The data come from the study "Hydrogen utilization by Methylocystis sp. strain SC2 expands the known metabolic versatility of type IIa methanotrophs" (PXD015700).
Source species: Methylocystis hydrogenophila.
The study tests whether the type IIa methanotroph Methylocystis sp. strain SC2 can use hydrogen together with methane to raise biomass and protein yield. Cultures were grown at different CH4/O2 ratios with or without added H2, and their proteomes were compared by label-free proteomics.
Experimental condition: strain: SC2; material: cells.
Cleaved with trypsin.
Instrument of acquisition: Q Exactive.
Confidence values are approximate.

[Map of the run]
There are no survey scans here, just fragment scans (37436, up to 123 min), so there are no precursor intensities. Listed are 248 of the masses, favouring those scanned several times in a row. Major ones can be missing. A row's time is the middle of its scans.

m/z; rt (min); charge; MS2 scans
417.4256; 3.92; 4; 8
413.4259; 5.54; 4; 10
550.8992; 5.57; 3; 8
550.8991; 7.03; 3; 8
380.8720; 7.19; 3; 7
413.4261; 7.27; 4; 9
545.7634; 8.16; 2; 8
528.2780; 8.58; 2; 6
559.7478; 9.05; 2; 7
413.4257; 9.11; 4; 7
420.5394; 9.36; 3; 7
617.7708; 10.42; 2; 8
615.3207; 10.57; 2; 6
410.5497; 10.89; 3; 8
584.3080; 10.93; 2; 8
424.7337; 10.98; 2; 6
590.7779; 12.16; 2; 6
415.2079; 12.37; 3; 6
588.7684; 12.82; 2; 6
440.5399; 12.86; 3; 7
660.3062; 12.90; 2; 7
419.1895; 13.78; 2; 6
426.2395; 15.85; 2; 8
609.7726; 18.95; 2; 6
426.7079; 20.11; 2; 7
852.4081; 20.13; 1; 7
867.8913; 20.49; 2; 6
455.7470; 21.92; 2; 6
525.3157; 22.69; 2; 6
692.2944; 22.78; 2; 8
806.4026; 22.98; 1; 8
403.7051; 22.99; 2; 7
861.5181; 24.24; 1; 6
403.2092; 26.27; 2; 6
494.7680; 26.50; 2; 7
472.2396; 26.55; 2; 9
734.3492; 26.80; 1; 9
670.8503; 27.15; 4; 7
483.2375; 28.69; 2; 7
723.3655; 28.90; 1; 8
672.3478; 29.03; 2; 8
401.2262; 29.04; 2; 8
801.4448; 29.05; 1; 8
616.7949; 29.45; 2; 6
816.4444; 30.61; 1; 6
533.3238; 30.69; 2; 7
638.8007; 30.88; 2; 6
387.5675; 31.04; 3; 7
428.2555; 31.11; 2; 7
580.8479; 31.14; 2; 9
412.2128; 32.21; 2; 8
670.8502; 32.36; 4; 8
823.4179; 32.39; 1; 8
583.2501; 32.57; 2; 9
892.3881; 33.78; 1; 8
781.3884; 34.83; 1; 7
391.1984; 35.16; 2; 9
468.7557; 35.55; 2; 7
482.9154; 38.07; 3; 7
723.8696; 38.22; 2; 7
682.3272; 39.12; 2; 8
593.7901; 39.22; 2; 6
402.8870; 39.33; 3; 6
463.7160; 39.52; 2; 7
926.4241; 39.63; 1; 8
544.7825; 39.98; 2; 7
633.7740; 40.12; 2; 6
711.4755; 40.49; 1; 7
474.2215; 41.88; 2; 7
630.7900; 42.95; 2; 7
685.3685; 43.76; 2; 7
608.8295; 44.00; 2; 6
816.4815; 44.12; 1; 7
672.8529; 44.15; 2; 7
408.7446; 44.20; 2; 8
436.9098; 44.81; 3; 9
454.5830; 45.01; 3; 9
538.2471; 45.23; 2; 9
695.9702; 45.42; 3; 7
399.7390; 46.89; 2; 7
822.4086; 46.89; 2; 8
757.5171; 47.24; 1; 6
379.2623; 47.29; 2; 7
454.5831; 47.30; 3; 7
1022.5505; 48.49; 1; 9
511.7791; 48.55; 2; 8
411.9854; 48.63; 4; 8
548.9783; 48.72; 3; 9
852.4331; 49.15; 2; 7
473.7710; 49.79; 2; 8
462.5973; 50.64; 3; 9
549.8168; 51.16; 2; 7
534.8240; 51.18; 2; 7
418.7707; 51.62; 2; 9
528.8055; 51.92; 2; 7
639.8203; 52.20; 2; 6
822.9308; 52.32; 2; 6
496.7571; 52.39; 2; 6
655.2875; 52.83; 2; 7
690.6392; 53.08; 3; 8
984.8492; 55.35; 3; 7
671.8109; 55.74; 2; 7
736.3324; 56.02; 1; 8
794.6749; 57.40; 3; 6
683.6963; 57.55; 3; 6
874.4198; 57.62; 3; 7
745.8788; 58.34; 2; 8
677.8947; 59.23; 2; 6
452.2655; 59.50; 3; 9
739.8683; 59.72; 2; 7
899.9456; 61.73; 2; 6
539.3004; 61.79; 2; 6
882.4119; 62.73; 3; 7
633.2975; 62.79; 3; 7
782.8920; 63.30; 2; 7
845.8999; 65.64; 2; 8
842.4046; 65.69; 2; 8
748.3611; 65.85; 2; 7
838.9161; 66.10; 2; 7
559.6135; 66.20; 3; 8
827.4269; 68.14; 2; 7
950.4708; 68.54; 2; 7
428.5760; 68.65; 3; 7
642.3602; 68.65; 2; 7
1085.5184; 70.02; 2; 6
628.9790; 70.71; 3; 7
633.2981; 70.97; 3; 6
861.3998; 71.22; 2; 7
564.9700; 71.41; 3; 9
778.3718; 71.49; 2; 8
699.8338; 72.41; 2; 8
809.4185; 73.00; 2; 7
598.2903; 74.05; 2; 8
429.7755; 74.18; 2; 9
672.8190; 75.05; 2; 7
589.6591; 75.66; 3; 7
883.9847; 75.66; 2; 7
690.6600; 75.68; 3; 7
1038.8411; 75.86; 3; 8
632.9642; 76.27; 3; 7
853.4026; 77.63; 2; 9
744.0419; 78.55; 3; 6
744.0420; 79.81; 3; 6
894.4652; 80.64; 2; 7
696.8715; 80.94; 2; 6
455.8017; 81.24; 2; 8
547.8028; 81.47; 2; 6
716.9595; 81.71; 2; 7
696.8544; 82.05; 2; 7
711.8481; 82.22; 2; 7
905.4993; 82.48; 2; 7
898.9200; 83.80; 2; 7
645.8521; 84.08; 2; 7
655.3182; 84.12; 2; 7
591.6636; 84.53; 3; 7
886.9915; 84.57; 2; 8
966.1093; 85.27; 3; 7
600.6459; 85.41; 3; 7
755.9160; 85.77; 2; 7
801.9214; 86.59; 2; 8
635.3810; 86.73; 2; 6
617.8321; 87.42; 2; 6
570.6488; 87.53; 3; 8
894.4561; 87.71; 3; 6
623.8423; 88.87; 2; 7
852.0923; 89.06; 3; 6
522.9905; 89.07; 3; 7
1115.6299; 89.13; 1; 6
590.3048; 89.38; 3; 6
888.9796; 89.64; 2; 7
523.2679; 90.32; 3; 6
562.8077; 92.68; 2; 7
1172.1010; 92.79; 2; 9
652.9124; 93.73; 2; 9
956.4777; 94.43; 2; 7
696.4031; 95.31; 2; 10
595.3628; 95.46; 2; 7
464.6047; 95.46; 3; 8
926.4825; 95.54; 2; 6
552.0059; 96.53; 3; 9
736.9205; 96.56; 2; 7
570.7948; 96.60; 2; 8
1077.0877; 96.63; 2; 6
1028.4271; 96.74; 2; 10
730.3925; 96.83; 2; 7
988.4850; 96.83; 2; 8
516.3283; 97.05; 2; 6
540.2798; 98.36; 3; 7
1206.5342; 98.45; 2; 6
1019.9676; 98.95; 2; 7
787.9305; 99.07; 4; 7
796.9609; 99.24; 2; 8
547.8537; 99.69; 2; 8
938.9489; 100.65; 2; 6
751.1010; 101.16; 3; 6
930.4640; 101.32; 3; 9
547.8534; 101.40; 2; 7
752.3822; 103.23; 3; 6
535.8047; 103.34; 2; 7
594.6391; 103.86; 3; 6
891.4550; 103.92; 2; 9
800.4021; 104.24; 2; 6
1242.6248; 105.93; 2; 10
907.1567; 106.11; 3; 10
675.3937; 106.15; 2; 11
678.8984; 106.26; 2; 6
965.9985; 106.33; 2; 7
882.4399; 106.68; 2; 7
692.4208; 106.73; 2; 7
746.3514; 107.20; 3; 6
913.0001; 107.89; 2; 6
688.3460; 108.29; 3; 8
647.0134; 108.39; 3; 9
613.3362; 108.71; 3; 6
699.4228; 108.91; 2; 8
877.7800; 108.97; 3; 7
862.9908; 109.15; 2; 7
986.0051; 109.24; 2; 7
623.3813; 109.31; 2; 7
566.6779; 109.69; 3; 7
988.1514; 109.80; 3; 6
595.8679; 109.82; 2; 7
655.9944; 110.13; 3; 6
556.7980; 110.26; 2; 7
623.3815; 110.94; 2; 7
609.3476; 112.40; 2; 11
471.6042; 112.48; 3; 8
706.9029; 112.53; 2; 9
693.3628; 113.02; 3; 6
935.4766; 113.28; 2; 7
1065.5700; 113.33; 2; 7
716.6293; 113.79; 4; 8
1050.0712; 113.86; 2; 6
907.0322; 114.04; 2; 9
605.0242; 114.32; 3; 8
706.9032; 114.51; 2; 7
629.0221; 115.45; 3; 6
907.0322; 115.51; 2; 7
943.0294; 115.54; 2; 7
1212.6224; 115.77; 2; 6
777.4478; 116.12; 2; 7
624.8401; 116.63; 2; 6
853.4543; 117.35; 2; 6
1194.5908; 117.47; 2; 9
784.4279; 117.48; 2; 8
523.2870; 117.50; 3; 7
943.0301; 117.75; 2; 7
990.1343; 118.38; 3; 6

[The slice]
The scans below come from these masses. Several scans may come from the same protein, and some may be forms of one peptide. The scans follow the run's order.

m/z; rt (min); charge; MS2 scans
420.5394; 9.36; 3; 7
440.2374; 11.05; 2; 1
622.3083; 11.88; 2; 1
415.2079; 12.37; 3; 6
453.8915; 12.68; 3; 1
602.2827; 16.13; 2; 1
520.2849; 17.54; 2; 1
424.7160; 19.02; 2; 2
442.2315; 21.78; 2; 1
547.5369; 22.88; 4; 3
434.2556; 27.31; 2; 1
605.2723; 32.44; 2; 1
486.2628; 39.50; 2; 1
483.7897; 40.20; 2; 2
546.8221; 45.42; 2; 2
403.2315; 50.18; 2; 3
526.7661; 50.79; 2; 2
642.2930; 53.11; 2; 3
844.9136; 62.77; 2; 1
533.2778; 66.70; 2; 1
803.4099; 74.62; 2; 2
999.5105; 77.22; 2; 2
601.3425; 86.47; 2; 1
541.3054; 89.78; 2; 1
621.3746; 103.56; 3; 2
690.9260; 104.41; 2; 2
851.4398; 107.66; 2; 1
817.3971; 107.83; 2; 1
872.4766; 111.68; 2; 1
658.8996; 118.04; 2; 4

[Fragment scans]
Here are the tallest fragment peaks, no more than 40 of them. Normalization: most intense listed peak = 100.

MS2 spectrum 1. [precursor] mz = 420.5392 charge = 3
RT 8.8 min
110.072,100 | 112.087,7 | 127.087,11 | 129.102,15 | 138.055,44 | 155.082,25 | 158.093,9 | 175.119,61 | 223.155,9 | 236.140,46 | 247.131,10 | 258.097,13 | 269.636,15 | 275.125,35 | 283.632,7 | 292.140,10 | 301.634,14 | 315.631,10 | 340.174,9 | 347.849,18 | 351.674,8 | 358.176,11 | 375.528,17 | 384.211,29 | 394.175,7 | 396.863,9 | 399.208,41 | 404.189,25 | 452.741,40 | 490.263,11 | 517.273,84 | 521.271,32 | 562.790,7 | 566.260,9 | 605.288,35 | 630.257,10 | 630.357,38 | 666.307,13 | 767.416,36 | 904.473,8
Fragment assignments: 110.072 Imm-H, 112.087 Imm-R-NH3, 155.082 b2-CH4SO, 158.093 y1-NH3, 175.119 y1, 247.131 internal HH-CO, 275.125 internal HH, 292.140 b3-CH4SO, 315.631 b5 2+, 347.849 y8 3+, 384.211 y6 2+, 396.863 y9 3+, 399.208 parent-CH4SO 3+, 404.189 y3, 452.741 y7 2+, 517.273 y4, 521.271 y8 2+, 566.260 b5-CH4SO, 630.257 b5, 630.357 y5, 767.416 y6, 904.473 y7
Peptide call: AM(+15.99)HHHILNDR [99%]
Protein: NirA family protein (F7D13_10495, A0ABX6EKJ8, Methylocystis rosea)

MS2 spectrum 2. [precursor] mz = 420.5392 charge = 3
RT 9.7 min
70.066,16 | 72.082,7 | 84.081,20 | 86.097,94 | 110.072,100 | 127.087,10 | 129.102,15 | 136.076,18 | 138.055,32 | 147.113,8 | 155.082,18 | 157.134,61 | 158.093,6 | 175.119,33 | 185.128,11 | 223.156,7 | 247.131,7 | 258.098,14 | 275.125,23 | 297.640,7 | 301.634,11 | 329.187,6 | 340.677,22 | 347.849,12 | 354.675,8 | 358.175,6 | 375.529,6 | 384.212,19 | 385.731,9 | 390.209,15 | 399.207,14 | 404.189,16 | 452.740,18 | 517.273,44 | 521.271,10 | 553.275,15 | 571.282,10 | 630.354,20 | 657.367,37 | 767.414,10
The same precursor as scan 1. Recurring here: that scan's y3, y4, y5, y6, y6 2+, y7 2+, y8 2+ and y8 3+.
Fragment assignments: 86.097 Imm-L/I, 110.072 Imm-H, 155.082 b2-CH4SO, 158.093 y1-NH3, 175.119 y1, 247.131 internal HH-CO, 275.125 internal HH, 347.849 y8 3+, 384.212 y6 2+, 399.207 parent-CH4SO 3+, 404.189 y3, 452.740 y7 2+, 517.273 y4, 521.271 y8 2+, 630.354 y5, 767.414 y6
Peptide call: AM(+15.99)HHHILNDR [99%]
Protein: NirA family protein (F7D13_10495, A0ABX6EKJ8, Methylocystis rosea)

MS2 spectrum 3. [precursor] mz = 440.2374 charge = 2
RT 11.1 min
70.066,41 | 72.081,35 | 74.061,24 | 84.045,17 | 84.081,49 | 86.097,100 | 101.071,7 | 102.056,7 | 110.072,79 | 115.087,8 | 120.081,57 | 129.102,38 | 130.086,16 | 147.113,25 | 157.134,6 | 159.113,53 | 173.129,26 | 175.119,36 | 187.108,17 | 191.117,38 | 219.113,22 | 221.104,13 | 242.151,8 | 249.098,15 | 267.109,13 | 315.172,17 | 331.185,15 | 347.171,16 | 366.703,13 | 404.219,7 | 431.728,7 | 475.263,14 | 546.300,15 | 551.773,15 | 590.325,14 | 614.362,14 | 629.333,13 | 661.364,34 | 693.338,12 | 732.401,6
Fragment assignments: 74.061 Imm-T, 84.081 Imm-K-NH3, 120.081 Imm-F, 175.119 y1, 191.117 a2, 219.113 b2, 331.185 y6 2+, 366.703 y7 2+, 431.728 parent-NH3 2+, 590.325 y5, 661.364 y6, 732.401 y7
Peptide call: FAAADTKR [90%]
Protein: NirA family protein (F7D13_10495, A0ABX6EKJ8, Methylocystis rosea)

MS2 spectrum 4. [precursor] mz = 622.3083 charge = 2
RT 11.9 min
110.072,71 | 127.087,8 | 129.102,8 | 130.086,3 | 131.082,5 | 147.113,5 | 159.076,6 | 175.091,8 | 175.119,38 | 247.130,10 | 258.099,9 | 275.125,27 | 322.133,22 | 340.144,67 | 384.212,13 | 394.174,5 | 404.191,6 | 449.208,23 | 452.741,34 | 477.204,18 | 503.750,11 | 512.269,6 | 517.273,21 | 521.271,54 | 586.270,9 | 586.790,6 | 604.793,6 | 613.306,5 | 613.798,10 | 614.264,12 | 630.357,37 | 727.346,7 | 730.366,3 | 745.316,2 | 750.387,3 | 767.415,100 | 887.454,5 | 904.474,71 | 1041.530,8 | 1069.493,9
Against scan 1, this peptide measures about 15.99 Da lighter. The peaks in common include scan 1's y3, y4, y5, y6, y6 2+, y7, y7 2+ and y8 2+. Shifted by that mass: scan 1's b5 to 614.264.
Fragment assignments: 110.072 Imm-H, 175.091 a2, 175.119 y1, 247.130 internal HH-CO, 275.125 internal HH, 322.133 b3-H2O, 340.144 b3, 384.212 y6 2+, 404.191 y3, 449.208 a4, 452.741 y7 2+, 477.204 b4, 512.269 y8-H2O 2+, 517.273 y4, 521.271 y8 2+, 586.270 a5, 586.790 y9 2+, 613.306 parent-H2O 2+, 613.798 parent-NH3 2+, 614.264 b5, 630.357 y5, 727.346 b6, 750.387 y6-NH3, 767.415 y6, 887.454 y7-NH3, 904.474 y7, 1041.530 y8, 1069.493 b9
Peptide call: AMHHHILNDR [99%]
Protein: NirA family protein (F7D13_10495, A0ABX6EKJ8, Methylocystis rosea)

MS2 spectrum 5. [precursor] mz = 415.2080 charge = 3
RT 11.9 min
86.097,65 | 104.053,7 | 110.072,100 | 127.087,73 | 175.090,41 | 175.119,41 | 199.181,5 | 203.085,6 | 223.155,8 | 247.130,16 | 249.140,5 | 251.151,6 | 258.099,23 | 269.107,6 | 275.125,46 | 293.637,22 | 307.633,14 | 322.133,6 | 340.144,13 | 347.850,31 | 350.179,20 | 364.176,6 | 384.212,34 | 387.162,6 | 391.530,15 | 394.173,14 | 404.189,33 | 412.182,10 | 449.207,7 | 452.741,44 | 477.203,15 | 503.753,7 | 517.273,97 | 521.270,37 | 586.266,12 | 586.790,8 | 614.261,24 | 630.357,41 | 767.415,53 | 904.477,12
Same neutral mass as scan 4, at another charge and at about the same time. Shared peaks include scan 4's y4, y5, y6, y6 2+, y7, y7 2+, y8 2+ and y9 2+.
Fragment assignments: 86.097 Imm-L/I, 104.053 Imm-M, 110.072 Imm-H, 175.090 a2, 175.119 y1, 203.085 b2, 223.155 internal HI-CO, 247.130 internal HH-CO, 251.151 internal HI, 269.107 internal MH, 275.125 internal HH, 307.633 b5 2+, 322.133 b3-H2O, 340.144 b3, 347.850 y8 3+, 364.176 b6 2+, 384.212 y6 2+, 387.162 y3-NH3, 391.530 y9 3+, 404.189 y3, 412.182 internal HHH, 449.207 a4, 452.741 y7 2+, 477.203 b4, 517.273 y4, 521.270 y8 2+, 586.266 a5, 586.790 y9 2+, 614.261 b5, 630.357 y5, 767.415 y6, 904.477 y7
Peptide call: AMHHHILNDR [99%]
Protein: NirA family protein (F7D13_10495, A0ABX6EKJ8, Methylocystis rosea)

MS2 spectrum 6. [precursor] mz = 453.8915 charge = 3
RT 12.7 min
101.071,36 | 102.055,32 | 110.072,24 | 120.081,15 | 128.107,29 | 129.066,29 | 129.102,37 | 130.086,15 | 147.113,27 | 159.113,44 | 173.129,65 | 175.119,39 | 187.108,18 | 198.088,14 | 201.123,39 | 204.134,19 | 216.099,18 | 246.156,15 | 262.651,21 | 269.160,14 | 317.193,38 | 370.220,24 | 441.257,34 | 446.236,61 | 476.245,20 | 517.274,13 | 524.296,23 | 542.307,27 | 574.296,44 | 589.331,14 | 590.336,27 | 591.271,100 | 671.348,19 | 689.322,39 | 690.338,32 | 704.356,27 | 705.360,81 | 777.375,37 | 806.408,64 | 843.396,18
Fragment assignments: 102.055 Imm-E, 120.081 b2-NH3 2+, 175.119 y1, 246.156 y2, 262.651 b5-H2O 2+, 317.193 y3, 370.220 b3, 441.257 b4, 446.236 y4, 517.274 y5, 524.296 b5-H2O, 542.307 b5, 574.296 y6, 671.348 b6, 689.322 y7, 843.396 b8
Peptide call: RVNATEDGAEAAR [99%]
Protein: Magnesium transporter MgtE (mgtE, A0ABX6EG09, Methylocystis rosea)

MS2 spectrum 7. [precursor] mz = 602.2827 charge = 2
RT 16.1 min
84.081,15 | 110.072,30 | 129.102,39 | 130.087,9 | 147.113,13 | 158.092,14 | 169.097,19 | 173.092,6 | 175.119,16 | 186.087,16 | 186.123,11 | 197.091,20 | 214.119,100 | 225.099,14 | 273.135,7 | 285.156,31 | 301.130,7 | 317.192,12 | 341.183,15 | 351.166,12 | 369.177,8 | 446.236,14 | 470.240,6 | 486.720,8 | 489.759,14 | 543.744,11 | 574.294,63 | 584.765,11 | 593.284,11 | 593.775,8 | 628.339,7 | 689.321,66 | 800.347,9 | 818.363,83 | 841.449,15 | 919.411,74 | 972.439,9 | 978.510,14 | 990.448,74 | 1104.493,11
Relative to scan 6, the neutral mass is about 156.10 Da lighter. The peaks in common include that scan's y1, y3, y4, y6 and y7. Moved by the same mass: that scan's b3 to 214.119 (b2 here), b4 to 285.156 (b3 here).
Fragment assignments: 158.092 y1-NH3, 173.092 internal AT, 175.119 y1, 186.087 internal NA, 186.123 a2, 197.091 b2-NH3, 214.119 b2, 285.156 b3, 317.192 y3, 369.177 b4-NH3, 446.236 y4, 486.720 y10-H2O 2+, 543.744 y11-H2O 2+, 574.294 y6, 593.284 parent-H2O 2+, 593.775 parent-NH3 2+, 689.321 y7, 800.347 y8-H2O, 818.363 y8, 919.411 y9, 972.439 y10-H2O, 990.448 y10, 1104.493 y11
Peptide call: VNATEDGAEAAR [99%]
Protein: Magnesium transporter MgtE (mgtE, A0ABX6EG09, Methylocystis rosea)

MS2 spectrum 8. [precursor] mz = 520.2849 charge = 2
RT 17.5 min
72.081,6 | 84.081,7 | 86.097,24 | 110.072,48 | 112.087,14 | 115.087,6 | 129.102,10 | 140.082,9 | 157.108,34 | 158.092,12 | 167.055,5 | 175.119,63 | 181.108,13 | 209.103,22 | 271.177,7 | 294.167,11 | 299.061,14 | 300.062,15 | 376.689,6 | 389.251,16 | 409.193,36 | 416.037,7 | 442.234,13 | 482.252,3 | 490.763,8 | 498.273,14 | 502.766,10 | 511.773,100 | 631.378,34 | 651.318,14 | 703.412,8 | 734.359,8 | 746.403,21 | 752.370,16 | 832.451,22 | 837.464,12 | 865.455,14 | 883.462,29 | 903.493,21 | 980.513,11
Fragment assignments: 86.097 Imm-L/I, 110.072 Imm-H, 112.087 Imm-R-NH3, 157.108 y1-H2O, 158.092 y1-NH3, 175.119 y1, 271.177 y2-NH3, 294.167 b2, 376.689 b6 2+, 389.251 y3, 409.193 b3, 442.234 y7 2+, 511.773 parent-NH3 2+, 631.378 y5, 651.318 b5, 734.359 b6-H2O, 746.403 y6, 752.370 b6, 865.455 b7, 883.462 y7
Peptide call: RHDIETLR [99%]
Protein: NirA family protein (F7D13_10495, A0ABX6EKJ8, Methylocystis rosea)

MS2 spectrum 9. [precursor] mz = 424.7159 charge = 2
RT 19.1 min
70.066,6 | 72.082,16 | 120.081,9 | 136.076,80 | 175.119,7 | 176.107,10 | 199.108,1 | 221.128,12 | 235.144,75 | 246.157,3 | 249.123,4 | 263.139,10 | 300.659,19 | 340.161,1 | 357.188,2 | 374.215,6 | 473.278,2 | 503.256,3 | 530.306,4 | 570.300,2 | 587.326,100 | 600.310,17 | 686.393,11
Fragment assignments: 70.066 Imm-P, 120.081 Imm-F, 175.119 y1, 221.128 a2, 246.157 y2, 249.123 b2, 300.659 y5 2+, 357.188 y3-NH3, 374.215 y3, 503.256 y4, 600.310 y5
Peptide call: FTPEQAR [95%]
Protein: NirA family protein (F7D13_10495, A0ABX6EKJ8, Methylocystis rosea)

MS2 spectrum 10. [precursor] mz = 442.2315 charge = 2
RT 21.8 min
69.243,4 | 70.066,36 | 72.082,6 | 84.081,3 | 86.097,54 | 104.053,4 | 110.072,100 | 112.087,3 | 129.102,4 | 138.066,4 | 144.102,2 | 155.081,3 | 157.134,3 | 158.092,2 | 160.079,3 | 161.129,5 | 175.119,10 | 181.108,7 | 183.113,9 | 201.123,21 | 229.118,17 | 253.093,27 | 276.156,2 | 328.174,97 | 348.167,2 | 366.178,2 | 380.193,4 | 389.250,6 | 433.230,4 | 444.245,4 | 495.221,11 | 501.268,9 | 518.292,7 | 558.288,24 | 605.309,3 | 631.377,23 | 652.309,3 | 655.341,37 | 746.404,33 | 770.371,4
Against scan 8, this peptide measures about 156.11 Da lighter. The peaks in common include that scan's y1, y3, y5 and y6. Moved by the same mass: scan 8's b3 to 253.093 (b2 here), b5 to 495.221 (b4 here).
Fragment assignments: 86.097 Imm-L/I, 110.072 Imm-H, 112.087 Imm-R-NH3, 158.092 y1-NH3, 175.119 y1, 201.123 internal DI-CO, 229.118 internal DI, 253.093 b2, 348.167 b3-H2O, 366.178 b3, 389.250 y3, 433.230 parent-H2O 2+, 495.221 b4, 501.268 y4-NH3, 518.292 y4, 631.377 y5, 746.404 y6
Peptide call: HDIETLR [90%]
Protein: NirA family protein (F7D13_10495, A0ABX6EKJ8, Methylocystis rosea)

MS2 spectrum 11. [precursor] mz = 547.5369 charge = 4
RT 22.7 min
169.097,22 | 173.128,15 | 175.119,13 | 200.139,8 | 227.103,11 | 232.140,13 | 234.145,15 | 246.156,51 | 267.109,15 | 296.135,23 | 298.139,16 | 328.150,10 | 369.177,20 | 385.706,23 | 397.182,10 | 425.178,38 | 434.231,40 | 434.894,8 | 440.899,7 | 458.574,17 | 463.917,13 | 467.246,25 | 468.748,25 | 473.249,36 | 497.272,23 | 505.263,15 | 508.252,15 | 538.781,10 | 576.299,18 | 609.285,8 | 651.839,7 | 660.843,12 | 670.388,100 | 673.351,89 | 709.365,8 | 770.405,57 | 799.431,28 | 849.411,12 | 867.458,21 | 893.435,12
Fragment assignments: none made
Peptide call: no reliable match

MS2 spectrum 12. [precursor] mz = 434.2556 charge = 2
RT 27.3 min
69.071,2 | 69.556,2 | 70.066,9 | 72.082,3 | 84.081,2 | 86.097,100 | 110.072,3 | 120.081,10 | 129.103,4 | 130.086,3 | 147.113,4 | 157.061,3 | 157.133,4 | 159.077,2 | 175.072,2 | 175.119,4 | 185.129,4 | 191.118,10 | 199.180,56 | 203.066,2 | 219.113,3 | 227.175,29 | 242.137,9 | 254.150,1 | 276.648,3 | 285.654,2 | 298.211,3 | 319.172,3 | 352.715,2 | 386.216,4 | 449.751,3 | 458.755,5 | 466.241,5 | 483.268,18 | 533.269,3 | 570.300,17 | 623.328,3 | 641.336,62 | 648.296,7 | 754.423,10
Fragment assignments: 70.066 Imm-P, 86.097 Imm-L/I, 157.133 internal LA-CO, 159.077 internal AS, 175.119 y1, 185.129 internal LA, 199.180 a2, 227.175 b2, 242.137 y4 2+, 276.648 y5-H2O 2+, 285.654 y5 2+, 298.211 b3, 386.216 y3, 466.241 y4-NH3, 483.268 y4, 570.300 y5, 623.328 y6-H2O, 641.336 y6, 754.423 y7
Peptide call: ILASPPNR [99%]
Protein: Signal peptidase I (lepB, A0A3G8MBE4, Methylocystis rosea)

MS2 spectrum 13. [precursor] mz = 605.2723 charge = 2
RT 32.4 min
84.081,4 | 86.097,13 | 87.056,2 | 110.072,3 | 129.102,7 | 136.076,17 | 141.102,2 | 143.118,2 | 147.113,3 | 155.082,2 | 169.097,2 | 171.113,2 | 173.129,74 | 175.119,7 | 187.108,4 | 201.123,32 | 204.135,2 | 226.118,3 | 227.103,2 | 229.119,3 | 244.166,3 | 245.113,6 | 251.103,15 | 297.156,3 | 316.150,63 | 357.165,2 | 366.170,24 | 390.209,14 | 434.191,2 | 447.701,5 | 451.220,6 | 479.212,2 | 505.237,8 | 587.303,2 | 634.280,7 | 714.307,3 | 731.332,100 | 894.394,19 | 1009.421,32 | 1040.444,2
Fragment assignments: 86.097 Imm-L/I, 136.076 Imm-Y, 173.129 a2, 175.119 y1, 201.123 b2, 227.103 internal PE, 229.119 internal LD, 316.150 b3, 357.165 y7-H2O 2+, 366.170 y7 2+, 390.209 y4, 447.701 y8 2+, 451.220 a4, 479.212 b4, 505.237 y5, 634.280 y6, 714.307 y7-NH3, 731.332 y7, 894.394 y8, 1009.421 y9
Peptide call: SLDYPEDSAGR [99%]
Protein: Magnesium transporter MgtE (mgtE, A0ABX6EG09, Methylocystis rosea)

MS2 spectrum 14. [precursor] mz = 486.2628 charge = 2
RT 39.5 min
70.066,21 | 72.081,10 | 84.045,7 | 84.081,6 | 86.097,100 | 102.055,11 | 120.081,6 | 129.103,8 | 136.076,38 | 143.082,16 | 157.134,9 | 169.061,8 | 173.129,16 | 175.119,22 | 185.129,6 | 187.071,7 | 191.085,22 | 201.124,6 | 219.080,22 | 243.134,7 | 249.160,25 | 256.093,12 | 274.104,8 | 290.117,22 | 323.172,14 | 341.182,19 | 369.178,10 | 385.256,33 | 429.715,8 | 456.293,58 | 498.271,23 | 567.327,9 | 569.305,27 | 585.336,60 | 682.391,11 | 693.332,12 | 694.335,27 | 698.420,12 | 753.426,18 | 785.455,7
Fragment assignments: 70.066 Imm-P, 84.045 Imm-E-H2O, 86.097 Imm-L/I, 102.055 a1, 169.061 b2-H2O, 173.129 internal SL-CO, 175.119 y1, 187.071 b2, 201.124 internal SL, 243.134 internal LE, 256.093 b3-H2O, 274.104 b3, 369.178 b4-H2O, 385.256 y3, 456.293 y4, 567.327 y5-H2O, 585.336 y5, 698.420 y6, 785.455 y7
Peptide call: EGSLEAPIR [99%]
Protein: Glycerol-3-phosphate dehydrogenase (F7D13_15795, A0ABX6ELZ6, Methylocystis rosea)

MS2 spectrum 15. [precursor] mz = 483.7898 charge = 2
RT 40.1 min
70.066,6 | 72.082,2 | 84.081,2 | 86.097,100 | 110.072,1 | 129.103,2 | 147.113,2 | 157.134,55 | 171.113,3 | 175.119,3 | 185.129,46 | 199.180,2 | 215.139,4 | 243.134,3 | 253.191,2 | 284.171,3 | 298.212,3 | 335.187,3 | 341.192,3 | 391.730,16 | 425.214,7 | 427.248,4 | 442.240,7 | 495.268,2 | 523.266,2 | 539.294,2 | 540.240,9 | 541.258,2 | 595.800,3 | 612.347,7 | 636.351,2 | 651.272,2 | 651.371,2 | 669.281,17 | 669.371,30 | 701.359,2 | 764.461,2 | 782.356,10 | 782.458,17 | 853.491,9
Fragment assignments: 84.081 Imm-K-NH3, 86.097 Imm-L/I, 110.072 Imm-H, 129.103 y1-H2O, 147.113 y1, 157.134 a2, 171.113 internal LG, 185.129 b2, 215.139 internal IT, 284.171 y2, 298.212 b3, 335.187 y7 2+, 341.192 y3, 391.730 y8 2+, 425.214 y4-NH3, 427.248 y9 2+, 442.240 y4, 612.347 y6, 669.371 y7, 782.458 y8, 853.491 y9
Peptide call: LALGGITGHK [99%]
Protein: NirA family protein (F7D13_10495, A0ABX6EKJ8, Methylocystis rosea)

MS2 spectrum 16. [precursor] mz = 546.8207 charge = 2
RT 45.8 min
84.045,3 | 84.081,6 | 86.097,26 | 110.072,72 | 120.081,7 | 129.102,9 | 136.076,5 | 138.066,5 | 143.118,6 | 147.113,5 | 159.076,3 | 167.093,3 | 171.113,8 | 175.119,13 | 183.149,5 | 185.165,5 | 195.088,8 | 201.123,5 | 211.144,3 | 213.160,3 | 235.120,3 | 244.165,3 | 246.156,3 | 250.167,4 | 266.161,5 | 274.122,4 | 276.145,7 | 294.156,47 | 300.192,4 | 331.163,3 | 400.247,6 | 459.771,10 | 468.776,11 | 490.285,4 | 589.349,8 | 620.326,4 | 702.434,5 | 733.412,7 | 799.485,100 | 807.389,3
Fragment assignments: 86.097 Imm-L/I, 110.072 Imm-H, 129.102 a2, 167.093 internal GH-CO, 175.119 y1, 183.149 internal PI-CO, 185.165 internal IV-CO, 195.088 internal GH, 211.144 internal PI, 213.160 internal IV, 235.120 internal HP, 246.156 y2, 266.161 a3, 276.145 b3-H2O, 294.156 b3, 400.247 y7 2+, 468.776 y8 2+, 490.285 y4, 589.349 y5, 702.434 y6, 799.485 y7
Peptide call: VGHPIVLMAR [99%]
Protein: Glycerol-3-phosphate dehydrogenase (F7D13_15795, A0ABX6ELZ6, Methylocystis rosea)

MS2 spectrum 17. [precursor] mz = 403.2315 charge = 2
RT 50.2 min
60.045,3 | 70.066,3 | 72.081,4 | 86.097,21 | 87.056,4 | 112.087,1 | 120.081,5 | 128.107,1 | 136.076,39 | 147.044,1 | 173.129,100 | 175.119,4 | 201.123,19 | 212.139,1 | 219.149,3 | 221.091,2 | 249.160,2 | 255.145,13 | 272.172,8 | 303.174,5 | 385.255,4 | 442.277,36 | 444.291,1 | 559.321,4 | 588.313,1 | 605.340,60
Fragment assignments: 60.045 a1, 70.066 Imm-P, 86.097 Imm-L/I, 112.087 Imm-R-NH3, 136.076 Imm-Y, 173.129 a2, 175.119 y1, 201.123 b2, 221.091 internal YG, 255.145 y2-NH3, 272.172 y2, 303.174 y5 2+, 385.255 y3, 442.277 y4, 588.313 y5-NH3, 605.340 y5
Peptide call: SLYGLPR [99%]
Protein: NirA family protein (F7D13_10495, A0ABX6EKJ8, Methylocystis rosea)

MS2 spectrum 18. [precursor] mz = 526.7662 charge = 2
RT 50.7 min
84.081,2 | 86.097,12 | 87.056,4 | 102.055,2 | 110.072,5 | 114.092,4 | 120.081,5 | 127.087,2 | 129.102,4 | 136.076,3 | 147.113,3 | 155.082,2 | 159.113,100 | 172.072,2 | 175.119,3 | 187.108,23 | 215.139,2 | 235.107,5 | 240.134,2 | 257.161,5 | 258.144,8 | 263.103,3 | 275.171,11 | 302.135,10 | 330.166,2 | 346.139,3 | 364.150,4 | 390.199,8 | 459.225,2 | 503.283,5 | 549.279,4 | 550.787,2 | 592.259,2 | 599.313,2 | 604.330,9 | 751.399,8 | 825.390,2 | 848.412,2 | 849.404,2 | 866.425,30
Fragment assignments: 84.081 Imm-K-NH3, 86.097 Imm-L/I, 120.081 Imm-F, 129.102 y1-H2O, 147.113 y1, 159.113 a2, 187.108 b2, 215.139 internal TL, 235.107 internal DF-CO, 257.161 y2-H2O, 258.144 y2-NH3, 263.103 internal DF, 275.171 y2, 302.135 b3, 330.166 internal TLD, 346.139 internal DFT-H2O, 364.150 internal DFT, 390.199 y3, 503.283 y4, 604.330 y5, 751.399 y6, 848.412 y7-H2O, 849.404 y7-NH3, 866.425 y7
Peptide call: SVDFTLDQK [99%]
Protein: NirA family protein (F7D13_10495, A0ABX6EKJ8, Methylocystis rosea)

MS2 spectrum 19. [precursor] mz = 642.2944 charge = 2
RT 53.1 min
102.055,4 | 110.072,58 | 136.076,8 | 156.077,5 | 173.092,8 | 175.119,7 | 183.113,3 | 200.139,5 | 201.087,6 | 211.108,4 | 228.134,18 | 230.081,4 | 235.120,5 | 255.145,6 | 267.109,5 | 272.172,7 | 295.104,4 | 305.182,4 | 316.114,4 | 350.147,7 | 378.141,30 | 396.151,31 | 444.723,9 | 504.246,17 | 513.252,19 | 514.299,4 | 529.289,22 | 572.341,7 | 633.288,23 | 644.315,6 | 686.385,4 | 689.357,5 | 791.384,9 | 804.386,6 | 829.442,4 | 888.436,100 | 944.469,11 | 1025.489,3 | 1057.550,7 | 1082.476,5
Fragment assignments: 102.055 a1, 110.072 Imm-H, 175.119 y1, 235.120 internal HP, 255.145 y2-NH3, 267.109 internal EH, 272.172 y2, 378.141 b3-H2O, 396.151 b3, 444.723 y7 2+, 504.246 y8-H2O 2+, 513.252 y8 2+, 529.289 y4, 633.288 parent-H2O 2+, 644.315 y5, 791.384 y6, 888.436 y7, 1025.489 y8
Peptide call: EEHPFDAWPR [99%]
Protein: NirA family protein (F7D13_10495, A0ABX6EKJ8, Methylocystis rosea)

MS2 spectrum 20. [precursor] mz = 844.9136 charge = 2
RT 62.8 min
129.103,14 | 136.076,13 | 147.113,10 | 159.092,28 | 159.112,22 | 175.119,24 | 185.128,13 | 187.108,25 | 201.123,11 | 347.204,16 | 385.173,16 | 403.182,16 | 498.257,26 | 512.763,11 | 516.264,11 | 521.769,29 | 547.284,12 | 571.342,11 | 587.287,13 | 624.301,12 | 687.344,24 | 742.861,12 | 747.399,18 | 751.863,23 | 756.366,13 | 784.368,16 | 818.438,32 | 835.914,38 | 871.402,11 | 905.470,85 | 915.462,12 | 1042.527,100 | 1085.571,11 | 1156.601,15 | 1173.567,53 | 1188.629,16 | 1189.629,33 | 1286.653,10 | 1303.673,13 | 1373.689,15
Fragment assignments: 159.112 a2, 175.119 y1, 187.108 b2, 201.123 internal SL, 347.204 y3, 385.173 b4-H2O, 403.182 b4, 498.257 b5-H2O, 512.763 y10-H2O 2+, 516.264 b5, 521.769 y10 2+, 547.284 y5, 587.287 y11 2+, 687.344 y13 2+, 742.861 y14-H2O 2+, 747.399 y7, 751.863 y14 2+, 756.366 a7, 784.368 b7, 818.438 y8, 835.914 parent-H2O 2+, 871.402 b8, 905.470 y9, 1042.527 y10, 1173.567 y11, 1286.653 y12, 1373.689 y13
Peptide call: SVESLMHSASIGE(+14.02)ATR [85%]; alternatively none of these [15%]
Protein: histidine kinase (EHO51_11865, A0A3G8M860, Methylocystis rosea)

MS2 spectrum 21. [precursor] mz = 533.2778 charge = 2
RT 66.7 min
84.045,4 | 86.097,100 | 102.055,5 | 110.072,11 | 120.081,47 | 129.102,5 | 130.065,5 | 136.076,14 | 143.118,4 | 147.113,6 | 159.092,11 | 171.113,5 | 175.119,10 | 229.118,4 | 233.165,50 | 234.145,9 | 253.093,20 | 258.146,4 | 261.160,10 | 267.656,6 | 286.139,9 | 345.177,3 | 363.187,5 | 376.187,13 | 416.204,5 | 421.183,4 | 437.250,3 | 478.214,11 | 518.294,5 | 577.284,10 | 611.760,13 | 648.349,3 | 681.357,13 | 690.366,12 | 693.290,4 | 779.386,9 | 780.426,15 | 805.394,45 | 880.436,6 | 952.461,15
Fragment assignments: 84.045 Imm-E-H2O, 86.097 Imm-L/I, 102.055 Imm-E, 120.081 Imm-F, 129.102 y1-H2O, 147.113 y1, 229.118 internal DL, 233.165 a2, 234.145 y2, 261.160 b2, 345.177 y3-H2O, 363.187 y3, 376.187 b3, 478.214 y4, 577.284 y5, 690.366 y6, 805.394 y7, 952.461 y8
Peptide call: LFDLVDESK [99%]
Protein: a variant or close relative of Glycerol-3-phosphate dehydrogenase (F7D13_15795, A0ABX6ELZ6, Methylocystis rosea)

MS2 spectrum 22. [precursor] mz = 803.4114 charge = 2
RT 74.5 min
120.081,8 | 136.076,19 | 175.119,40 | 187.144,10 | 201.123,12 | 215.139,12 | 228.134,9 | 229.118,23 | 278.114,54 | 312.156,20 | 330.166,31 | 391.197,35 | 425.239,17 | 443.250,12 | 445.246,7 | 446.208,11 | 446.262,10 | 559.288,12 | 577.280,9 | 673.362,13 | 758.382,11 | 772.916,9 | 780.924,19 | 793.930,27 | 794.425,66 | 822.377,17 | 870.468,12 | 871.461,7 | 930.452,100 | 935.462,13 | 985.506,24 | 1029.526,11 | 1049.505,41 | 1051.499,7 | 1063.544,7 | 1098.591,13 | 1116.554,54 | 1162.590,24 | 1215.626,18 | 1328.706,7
Fragment assignments: 136.076 Imm-Y, 175.119 y1, 228.134 internal NL, 278.114 b2, 391.197 b3, 559.288 b5-H2O, 930.452 y8, 1029.526 y9, 1116.554 y10, 1215.626 b11, 1328.706 y12
Peptide call: YNLVSVPVVDESER [99%]
Protein: Magnesium transporter MgtE (mgtE, A0ABX6EG09, Methylocystis rosea)

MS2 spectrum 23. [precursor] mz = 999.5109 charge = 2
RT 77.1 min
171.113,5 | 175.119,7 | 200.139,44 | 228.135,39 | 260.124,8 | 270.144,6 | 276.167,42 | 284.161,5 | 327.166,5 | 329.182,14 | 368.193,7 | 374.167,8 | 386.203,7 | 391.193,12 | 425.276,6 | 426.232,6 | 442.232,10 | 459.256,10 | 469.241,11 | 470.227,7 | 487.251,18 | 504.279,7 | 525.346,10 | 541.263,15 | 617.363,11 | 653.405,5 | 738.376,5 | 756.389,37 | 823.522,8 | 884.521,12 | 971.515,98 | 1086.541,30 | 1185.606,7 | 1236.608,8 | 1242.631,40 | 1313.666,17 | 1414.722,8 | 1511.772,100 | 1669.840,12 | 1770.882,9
Fragment assignments: 175.119 y1, 200.139 a2, 228.135 b2, 260.124 internal TGT, 270.144 internal PTA, 276.167 y2, 327.166 internal PTAG, 329.182 b3, 368.193 b4-H2O, 374.167 y3-NH3, 386.203 b4, 391.193 y3, 426.232 internal PTAGV, 459.256 a5, 469.241 b5-H2O, 470.227 b5-NH3, 487.251 b5, 504.279 y4, 541.263 internal PTAGVD, 617.363 y5, 738.376 b8-H2O, 756.389 b8, 971.515 y8, 1086.541 y9, 1185.606 y10, 1242.631 y11, 1313.666 y12, 1414.722 y13, 1511.772 y14, 1669.840 y16, 1770.882 y17
Peptide call: NITGTPTAGVDPQELIDTR [90%]; alternatively NITGTPTAGVDPQELLDTR [10%]
Mass alone cannot separate the I and L versions.
Protein: NirA family protein (F7D13_10495, A0ABX6EKJ8, Methylocystis rosea)

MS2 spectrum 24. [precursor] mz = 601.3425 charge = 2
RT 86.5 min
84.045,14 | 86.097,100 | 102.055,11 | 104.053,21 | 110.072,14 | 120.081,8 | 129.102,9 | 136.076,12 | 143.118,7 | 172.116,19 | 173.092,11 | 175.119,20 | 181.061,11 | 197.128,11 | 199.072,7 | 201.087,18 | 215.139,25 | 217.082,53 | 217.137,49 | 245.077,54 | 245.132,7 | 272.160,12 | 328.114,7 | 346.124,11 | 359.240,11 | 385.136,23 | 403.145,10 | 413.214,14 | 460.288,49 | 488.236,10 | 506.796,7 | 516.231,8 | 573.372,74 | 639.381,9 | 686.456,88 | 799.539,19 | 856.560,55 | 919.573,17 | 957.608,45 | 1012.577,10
Fragment assignments: 84.045 Imm-E-H2O, 86.097 Imm-L/I, 102.055 Imm-E, 173.092 internal TA, 175.119 y1, 197.128 internal LT-H2O, 215.139 internal LT, 217.082 a2, 245.077 b2, 272.160 internal TGL, 328.114 b3-H2O, 346.124 b3, 359.240 y3, 385.136 b4-H2O, 403.145 b4, 460.288 y4, 488.236 a5, 516.231 b5, 573.372 y5, 686.456 y6, 799.539 y7, 856.560 y8, 957.608 y9
Peptide call: DETGLLLTAIR [99%]
Protein: histidine kinase (EHO51_11865, A0A3G8M860, Methylocystis rosea)

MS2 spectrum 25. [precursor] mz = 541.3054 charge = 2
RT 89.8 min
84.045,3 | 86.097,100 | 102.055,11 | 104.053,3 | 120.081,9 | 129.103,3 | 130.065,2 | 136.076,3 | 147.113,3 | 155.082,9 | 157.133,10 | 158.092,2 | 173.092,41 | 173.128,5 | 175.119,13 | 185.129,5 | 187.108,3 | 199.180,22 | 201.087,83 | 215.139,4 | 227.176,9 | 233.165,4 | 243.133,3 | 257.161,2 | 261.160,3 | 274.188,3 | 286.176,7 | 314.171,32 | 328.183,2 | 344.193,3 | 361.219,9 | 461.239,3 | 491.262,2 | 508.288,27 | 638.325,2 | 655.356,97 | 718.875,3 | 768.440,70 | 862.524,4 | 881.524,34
Fragment assignments: 84.045 Imm-E-H2O, 86.097 Imm-L/I, 102.055 Imm-E, 120.081 Imm-F, 158.092 y1-NH3, 173.092 a2, 175.119 y1, 187.108 internal SV, 199.180 internal II-CO, 201.087 b2, 215.139 internal EI-CO, 227.176 internal II, 233.165 internal IF-CO, 243.133 internal EI, 257.161 y2-NH3, 261.160 internal IF, 274.188 y2, 286.176 a3, 314.171 b3, 328.183 y5 2+, 344.193 y3-NH3, 361.219 y3, 491.262 y4-NH3, 508.288 y4, 638.325 y5-NH3, 655.356 y5, 768.440 y6, 881.524 y7
Peptide call: AEIIFFSVR [99%]
Protein: Signal peptidase I (lepB, A0A3G8MBE4, Methylocystis rosea)

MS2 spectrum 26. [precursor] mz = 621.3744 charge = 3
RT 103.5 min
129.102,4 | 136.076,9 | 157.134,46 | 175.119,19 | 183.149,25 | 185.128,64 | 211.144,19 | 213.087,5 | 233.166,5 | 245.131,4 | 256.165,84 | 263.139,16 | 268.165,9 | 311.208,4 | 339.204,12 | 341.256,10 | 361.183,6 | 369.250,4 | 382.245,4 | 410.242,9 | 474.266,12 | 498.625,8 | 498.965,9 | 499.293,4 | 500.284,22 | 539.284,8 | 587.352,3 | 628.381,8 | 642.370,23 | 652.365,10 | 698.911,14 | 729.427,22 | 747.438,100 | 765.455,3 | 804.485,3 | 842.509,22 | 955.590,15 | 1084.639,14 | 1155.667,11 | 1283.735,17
Fragment assignments: 157.134 a2, 175.119 y1, 183.149 internal IP-CO, 185.128 b2, 211.144 internal IP, 256.165 b3, 268.165 internal PLG, 339.204 internal PLGA, 341.256 a4, 369.250 b4, 410.242 internal PLGAA, 500.284 y4, 539.284 internal PLGAAE, 628.381 y5, 642.370 y12 2+, 698.911 y13 2+, 729.427 y6, 747.438 y14 2+, 842.509 y7, 955.590 y8, 1084.639 y9, 1155.667 y10, 1283.735 y12
Peptide call: ALAIPLGAAELLTKPIDR [99%]
Protein: histidine kinase (EHO51_11865, A0A3G8M860, Methylocystis rosea)

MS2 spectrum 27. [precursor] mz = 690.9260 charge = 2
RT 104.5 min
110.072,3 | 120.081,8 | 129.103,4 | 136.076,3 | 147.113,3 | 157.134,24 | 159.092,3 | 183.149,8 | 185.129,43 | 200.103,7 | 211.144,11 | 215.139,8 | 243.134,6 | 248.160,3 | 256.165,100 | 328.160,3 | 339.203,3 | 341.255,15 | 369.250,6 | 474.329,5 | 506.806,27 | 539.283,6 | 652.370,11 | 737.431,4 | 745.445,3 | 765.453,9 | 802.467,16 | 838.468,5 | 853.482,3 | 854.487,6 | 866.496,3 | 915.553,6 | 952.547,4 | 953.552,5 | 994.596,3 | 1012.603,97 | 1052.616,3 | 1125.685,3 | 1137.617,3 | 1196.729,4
Compared with scan 26, this peptide measures about 481.26 Da lighter. Recurring here: that scan's b2, b3 and b4. Moved by the same mass, divided by the ion's charge: that scan's y5 to 147.113 (y1 here), y6 to 248.160 (y2 here), y8 to 474.329 (y4 here), y12 to 802.467 (y8 here), y14 2+ to 506.806 (y10 2+ here).
Fragment assignments: 129.103 y1-H2O, 147.113 y1, 157.134 a2, 183.149 internal IP-CO, 185.129 b2, 200.103 internal GAA, 211.144 internal IP, 215.139 internal LT, 243.134 internal EL, 248.160 y2, 256.165 b3, 339.203 internal PLGA, 341.255 a4, 369.250 b4, 474.329 y4, 506.806 y10 2+, 539.283 internal PLGAAE, 745.445 y7, 802.467 y8, 915.553 y9, 994.596 y10-H2O, 1012.603 y10, 1125.685 y11, 1196.729 y12
Peptide call: ALAIPLGAAELLTK [99%]
Protein: histidine kinase (EHO51_11865, A0A3G8M860, Methylocystis rosea)

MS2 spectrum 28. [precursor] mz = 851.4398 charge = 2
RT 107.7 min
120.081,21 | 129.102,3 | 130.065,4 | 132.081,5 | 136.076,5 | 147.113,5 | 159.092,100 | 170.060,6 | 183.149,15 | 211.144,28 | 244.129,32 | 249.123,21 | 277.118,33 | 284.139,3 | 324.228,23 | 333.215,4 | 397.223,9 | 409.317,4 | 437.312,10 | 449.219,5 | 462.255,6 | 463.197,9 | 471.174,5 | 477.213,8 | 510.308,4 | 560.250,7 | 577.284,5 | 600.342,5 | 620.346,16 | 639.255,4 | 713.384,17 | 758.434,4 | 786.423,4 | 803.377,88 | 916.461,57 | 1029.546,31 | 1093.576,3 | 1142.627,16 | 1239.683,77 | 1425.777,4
Fragment assignments: 120.081 Imm-F, 129.102 y1-H2O, 147.113 y1, 159.092 Imm-W, 183.149 internal PL-CO, 211.144 internal PL, 249.123 a2, 277.118 b2, 284.139 internal WP, 324.228 internal PLI, 333.215 y3, 397.223 internal WPL, 437.312 internal PLIL, 462.255 y4, 463.197 b3, 471.174 internal PEDE, 510.308 internal WPLI, 560.250 b4, 577.284 y5, 620.346 y11 2+, 713.384 y12 2+, 786.423 b6, 803.377 y7, 916.461 y8, 1029.546 y9, 1142.627 y10, 1239.683 y11
Peptide call: FEWPLILPEDESVK [99%]
Protein: Glycerol-3-phosphate dehydrogenase (F7D13_15795, A0ABX6ELZ6, Methylocystis rosea)

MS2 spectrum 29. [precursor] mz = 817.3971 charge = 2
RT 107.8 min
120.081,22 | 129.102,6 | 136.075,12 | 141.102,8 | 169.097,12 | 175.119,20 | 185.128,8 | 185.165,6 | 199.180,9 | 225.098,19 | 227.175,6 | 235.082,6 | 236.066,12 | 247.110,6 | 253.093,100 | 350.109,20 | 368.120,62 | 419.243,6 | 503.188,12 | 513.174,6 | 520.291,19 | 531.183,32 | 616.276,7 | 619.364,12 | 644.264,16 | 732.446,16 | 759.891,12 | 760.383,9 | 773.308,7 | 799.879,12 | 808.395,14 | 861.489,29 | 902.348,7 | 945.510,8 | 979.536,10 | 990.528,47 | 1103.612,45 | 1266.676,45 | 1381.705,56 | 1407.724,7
Fragment assignments: 136.075 Imm-Y, 175.119 y1, 225.098 a2, 235.082 b2-H2O, 253.093 b2, 350.109 b3-H2O, 368.120 b3, 419.243 y3, 503.188 a4, 513.174 b4-H2O, 520.291 y4, 531.183 b4, 616.276 a5, 619.364 y5, 644.264 b5, 732.446 y6, 759.891 y12 2+, 773.308 b6, 808.395 parent-H2O 2+, 861.489 y7, 902.348 b7, 990.528 y8, 1103.612 y9, 1266.676 y10, 1381.705 y11
Peptide call: DHDYLEELVTIMR [99%]
Protein: histidine kinase (EHO51_11865, A0A3G8M860, Methylocystis rosea)

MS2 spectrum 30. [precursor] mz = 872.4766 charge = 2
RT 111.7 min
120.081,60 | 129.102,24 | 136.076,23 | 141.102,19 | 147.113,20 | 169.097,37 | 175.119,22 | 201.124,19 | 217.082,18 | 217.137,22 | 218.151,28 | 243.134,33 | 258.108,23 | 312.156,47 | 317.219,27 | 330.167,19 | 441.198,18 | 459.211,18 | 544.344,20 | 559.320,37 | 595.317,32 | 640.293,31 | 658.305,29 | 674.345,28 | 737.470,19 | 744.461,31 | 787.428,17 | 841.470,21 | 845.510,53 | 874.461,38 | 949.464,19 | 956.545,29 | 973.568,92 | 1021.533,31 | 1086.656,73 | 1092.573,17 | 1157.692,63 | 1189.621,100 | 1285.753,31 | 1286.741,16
Fragment assignments: 129.102 y1-H2O, 147.113 y1, 201.124 y2-NH3, 217.082 b2, 218.151 y2, 243.134 internal LE, 258.108 internal EQ, 312.156 b3-H2O, 317.219 y3, 330.167 b3, 441.198 b4-H2O, 459.211 b4, 544.344 y5, 640.293 b6-H2O, 658.305 b6, 744.461 y7, 845.510 y8, 956.545 y9-NH3, 973.568 y9, 1086.656 y10, 1157.692 y11, 1285.753 y12
Peptide call: ESLEQAIQTSLQVVAK [99%]
Protein: histidine kinase (EHO51_11865, A0A3G8M860, Methylocystis rosea)

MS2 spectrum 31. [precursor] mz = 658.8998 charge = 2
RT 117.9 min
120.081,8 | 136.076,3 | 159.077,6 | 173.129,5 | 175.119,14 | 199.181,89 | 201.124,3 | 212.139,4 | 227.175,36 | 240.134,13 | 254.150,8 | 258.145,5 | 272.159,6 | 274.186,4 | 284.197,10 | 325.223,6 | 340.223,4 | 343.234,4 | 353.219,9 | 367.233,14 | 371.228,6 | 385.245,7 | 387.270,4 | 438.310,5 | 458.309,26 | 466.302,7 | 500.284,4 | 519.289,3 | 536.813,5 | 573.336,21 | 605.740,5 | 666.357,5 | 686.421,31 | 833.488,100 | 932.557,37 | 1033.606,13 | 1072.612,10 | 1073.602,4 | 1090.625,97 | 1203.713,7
Fragment assignments: 120.081 Imm-F, 159.077 internal GT, 173.129 internal TV-CO, 175.119 y1, 199.181 a2, 201.124 internal TV, 227.175 b2, 240.134 internal GTV-H2O, 254.150 internal LGT-H2O, 258.145 internal GTV, 272.159 internal LGT, 274.186 y2, 284.197 b3, 367.233 b4-H2O, 371.228 internal LGTV, 385.245 b4, 387.270 y3, 458.309 y4, 466.302 b5-H2O, 536.813 y10-H2O 2+, 573.336 y5, 686.421 y6, 833.488 y7, 932.557 y8, 1033.606 y9, 1072.612 y10-H2O, 1073.602 y10-NH3, 1090.625 y10, 1203.713 y11
Peptide call: LLGTVFLDALVR [99%]
Protein: Magnesium transporter MgtE (mgtE, A0ABX6EG09, Methylocystis rosea)

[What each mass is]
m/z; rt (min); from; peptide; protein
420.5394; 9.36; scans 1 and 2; AM(+15.99)HHHILNDR; NirA family protein (A0ABX6EKJ8)
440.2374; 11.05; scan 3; FAAADTKR; NirA family protein (A0ABX6EKJ8)
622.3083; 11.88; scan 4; AMHHHILNDR; NirA family protein (A0ABX6EKJ8)
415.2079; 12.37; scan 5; AMHHHILNDR; NirA family protein (A0ABX6EKJ8)
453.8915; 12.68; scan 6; RVNATEDGAEAAR; mgtE
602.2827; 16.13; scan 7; VNATEDGAEAAR; mgtE
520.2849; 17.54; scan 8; RHDIETLR; NirA family protein (A0ABX6EKJ8)
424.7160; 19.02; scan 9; FTPEQAR; NirA family protein (A0ABX6EKJ8)
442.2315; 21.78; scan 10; HDIETLR; NirA family protein (A0ABX6EKJ8)
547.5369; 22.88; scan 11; unknown; -
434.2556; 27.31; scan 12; ILASPPNR; lepB
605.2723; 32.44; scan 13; SLDYPEDSAGR; mgtE
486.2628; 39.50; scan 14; EGSLEAPIR; Glycerol-3-phosphate dehydrogenase (A0ABX6ELZ6)
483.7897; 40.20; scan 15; LALGGITGHK; NirA family protein (A0ABX6EKJ8)
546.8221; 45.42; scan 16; VGHPIVLMAR; Glycerol-3-phosphate dehydrogenase (A0ABX6ELZ6)
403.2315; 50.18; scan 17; SLYGLPR; NirA family protein (A0ABX6EKJ8)
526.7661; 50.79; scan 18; SVDFTLDQK; NirA family protein (A0ABX6EKJ8)
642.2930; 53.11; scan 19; EEHPFDAWPR; NirA family protein (A0ABX6EKJ8)
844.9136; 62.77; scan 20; SVESLMHSASIGE(+14.02)ATR; histidine kinase (A0A3G8M860)
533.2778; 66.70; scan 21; LFDLVDESK; a variant or close relative of Glycerol-3-phosphate dehydrogenase (A0ABX6ELZ6)
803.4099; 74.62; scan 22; YNLVSVPVVDESER; mgtE
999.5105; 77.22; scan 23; NITGTPTAGVDPQELIDTR; NirA family protein (A0ABX6EKJ8)
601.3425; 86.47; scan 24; DETGLLLTAIR; histidine kinase (A0A3G8M860)
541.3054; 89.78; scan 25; AEIIFFSVR; lepB
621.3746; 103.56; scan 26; ALAIPLGAAELLTKPIDR; histidine kinase (A0A3G8M860)
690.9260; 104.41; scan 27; ALAIPLGAAELLTK; histidine kinase (A0A3G8M860)
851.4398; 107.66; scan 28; FEWPLILPEDESVK; Glycerol-3-phosphate dehydrogenase (A0ABX6ELZ6)
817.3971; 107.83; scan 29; DHDYLEELVTIMR; histidine kinase (A0A3G8M860)
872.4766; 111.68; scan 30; ESLEQAIQTSLQVVAK; histidine kinase (A0A3G8M860)
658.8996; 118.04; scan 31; LLGTVFLDALVR; mgtE

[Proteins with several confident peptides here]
- Scans 1, 2, 3, 4, 5, 8, 9, 10, 15, 17, 18, 19 and 23: 10 peptides of NirA family protein (F7D13_10495, A0ABX6EKJ8, Methylocystis rosea). These scans cover residues 2-10, 65-74, 181-199, 204-220, 262-271, 377-383, 449-456 and 568-575 of its 584 residues.
- Scans 6, 7, 13, 22 and 31: 5 peptides of Magnesium transporter MgtE (mgtE, A0ABX6EG09, Methylocystis rosea). These scans cover residues 145-155, 201-212, 229-241 and 246-259 of its 470 residues.
- Scans 12 and 25: 2 peptides of Signal peptidase I (lepB, A0A3G8MBE4, Methylocystis rosea). These scans cover residues 77-84 and 223-231 of its 256 residues.
- Scans 14, 16, 21 and 28: 4 peptides of Glycerol-3-phosphate dehydrogenase (F7D13_15795, A0ABX6ELZ6, Methylocystis rosea) or of its close relatives.
- Scans 20, 24, 26, 27, 29 and 30: 6 peptides of histidine kinase (EHO51_11865, A0A3G8M860, Methylocystis rosea). These scans cover residues 42-57, 73-88, 375-385, 759-776 and 897-909 of its 923 residues.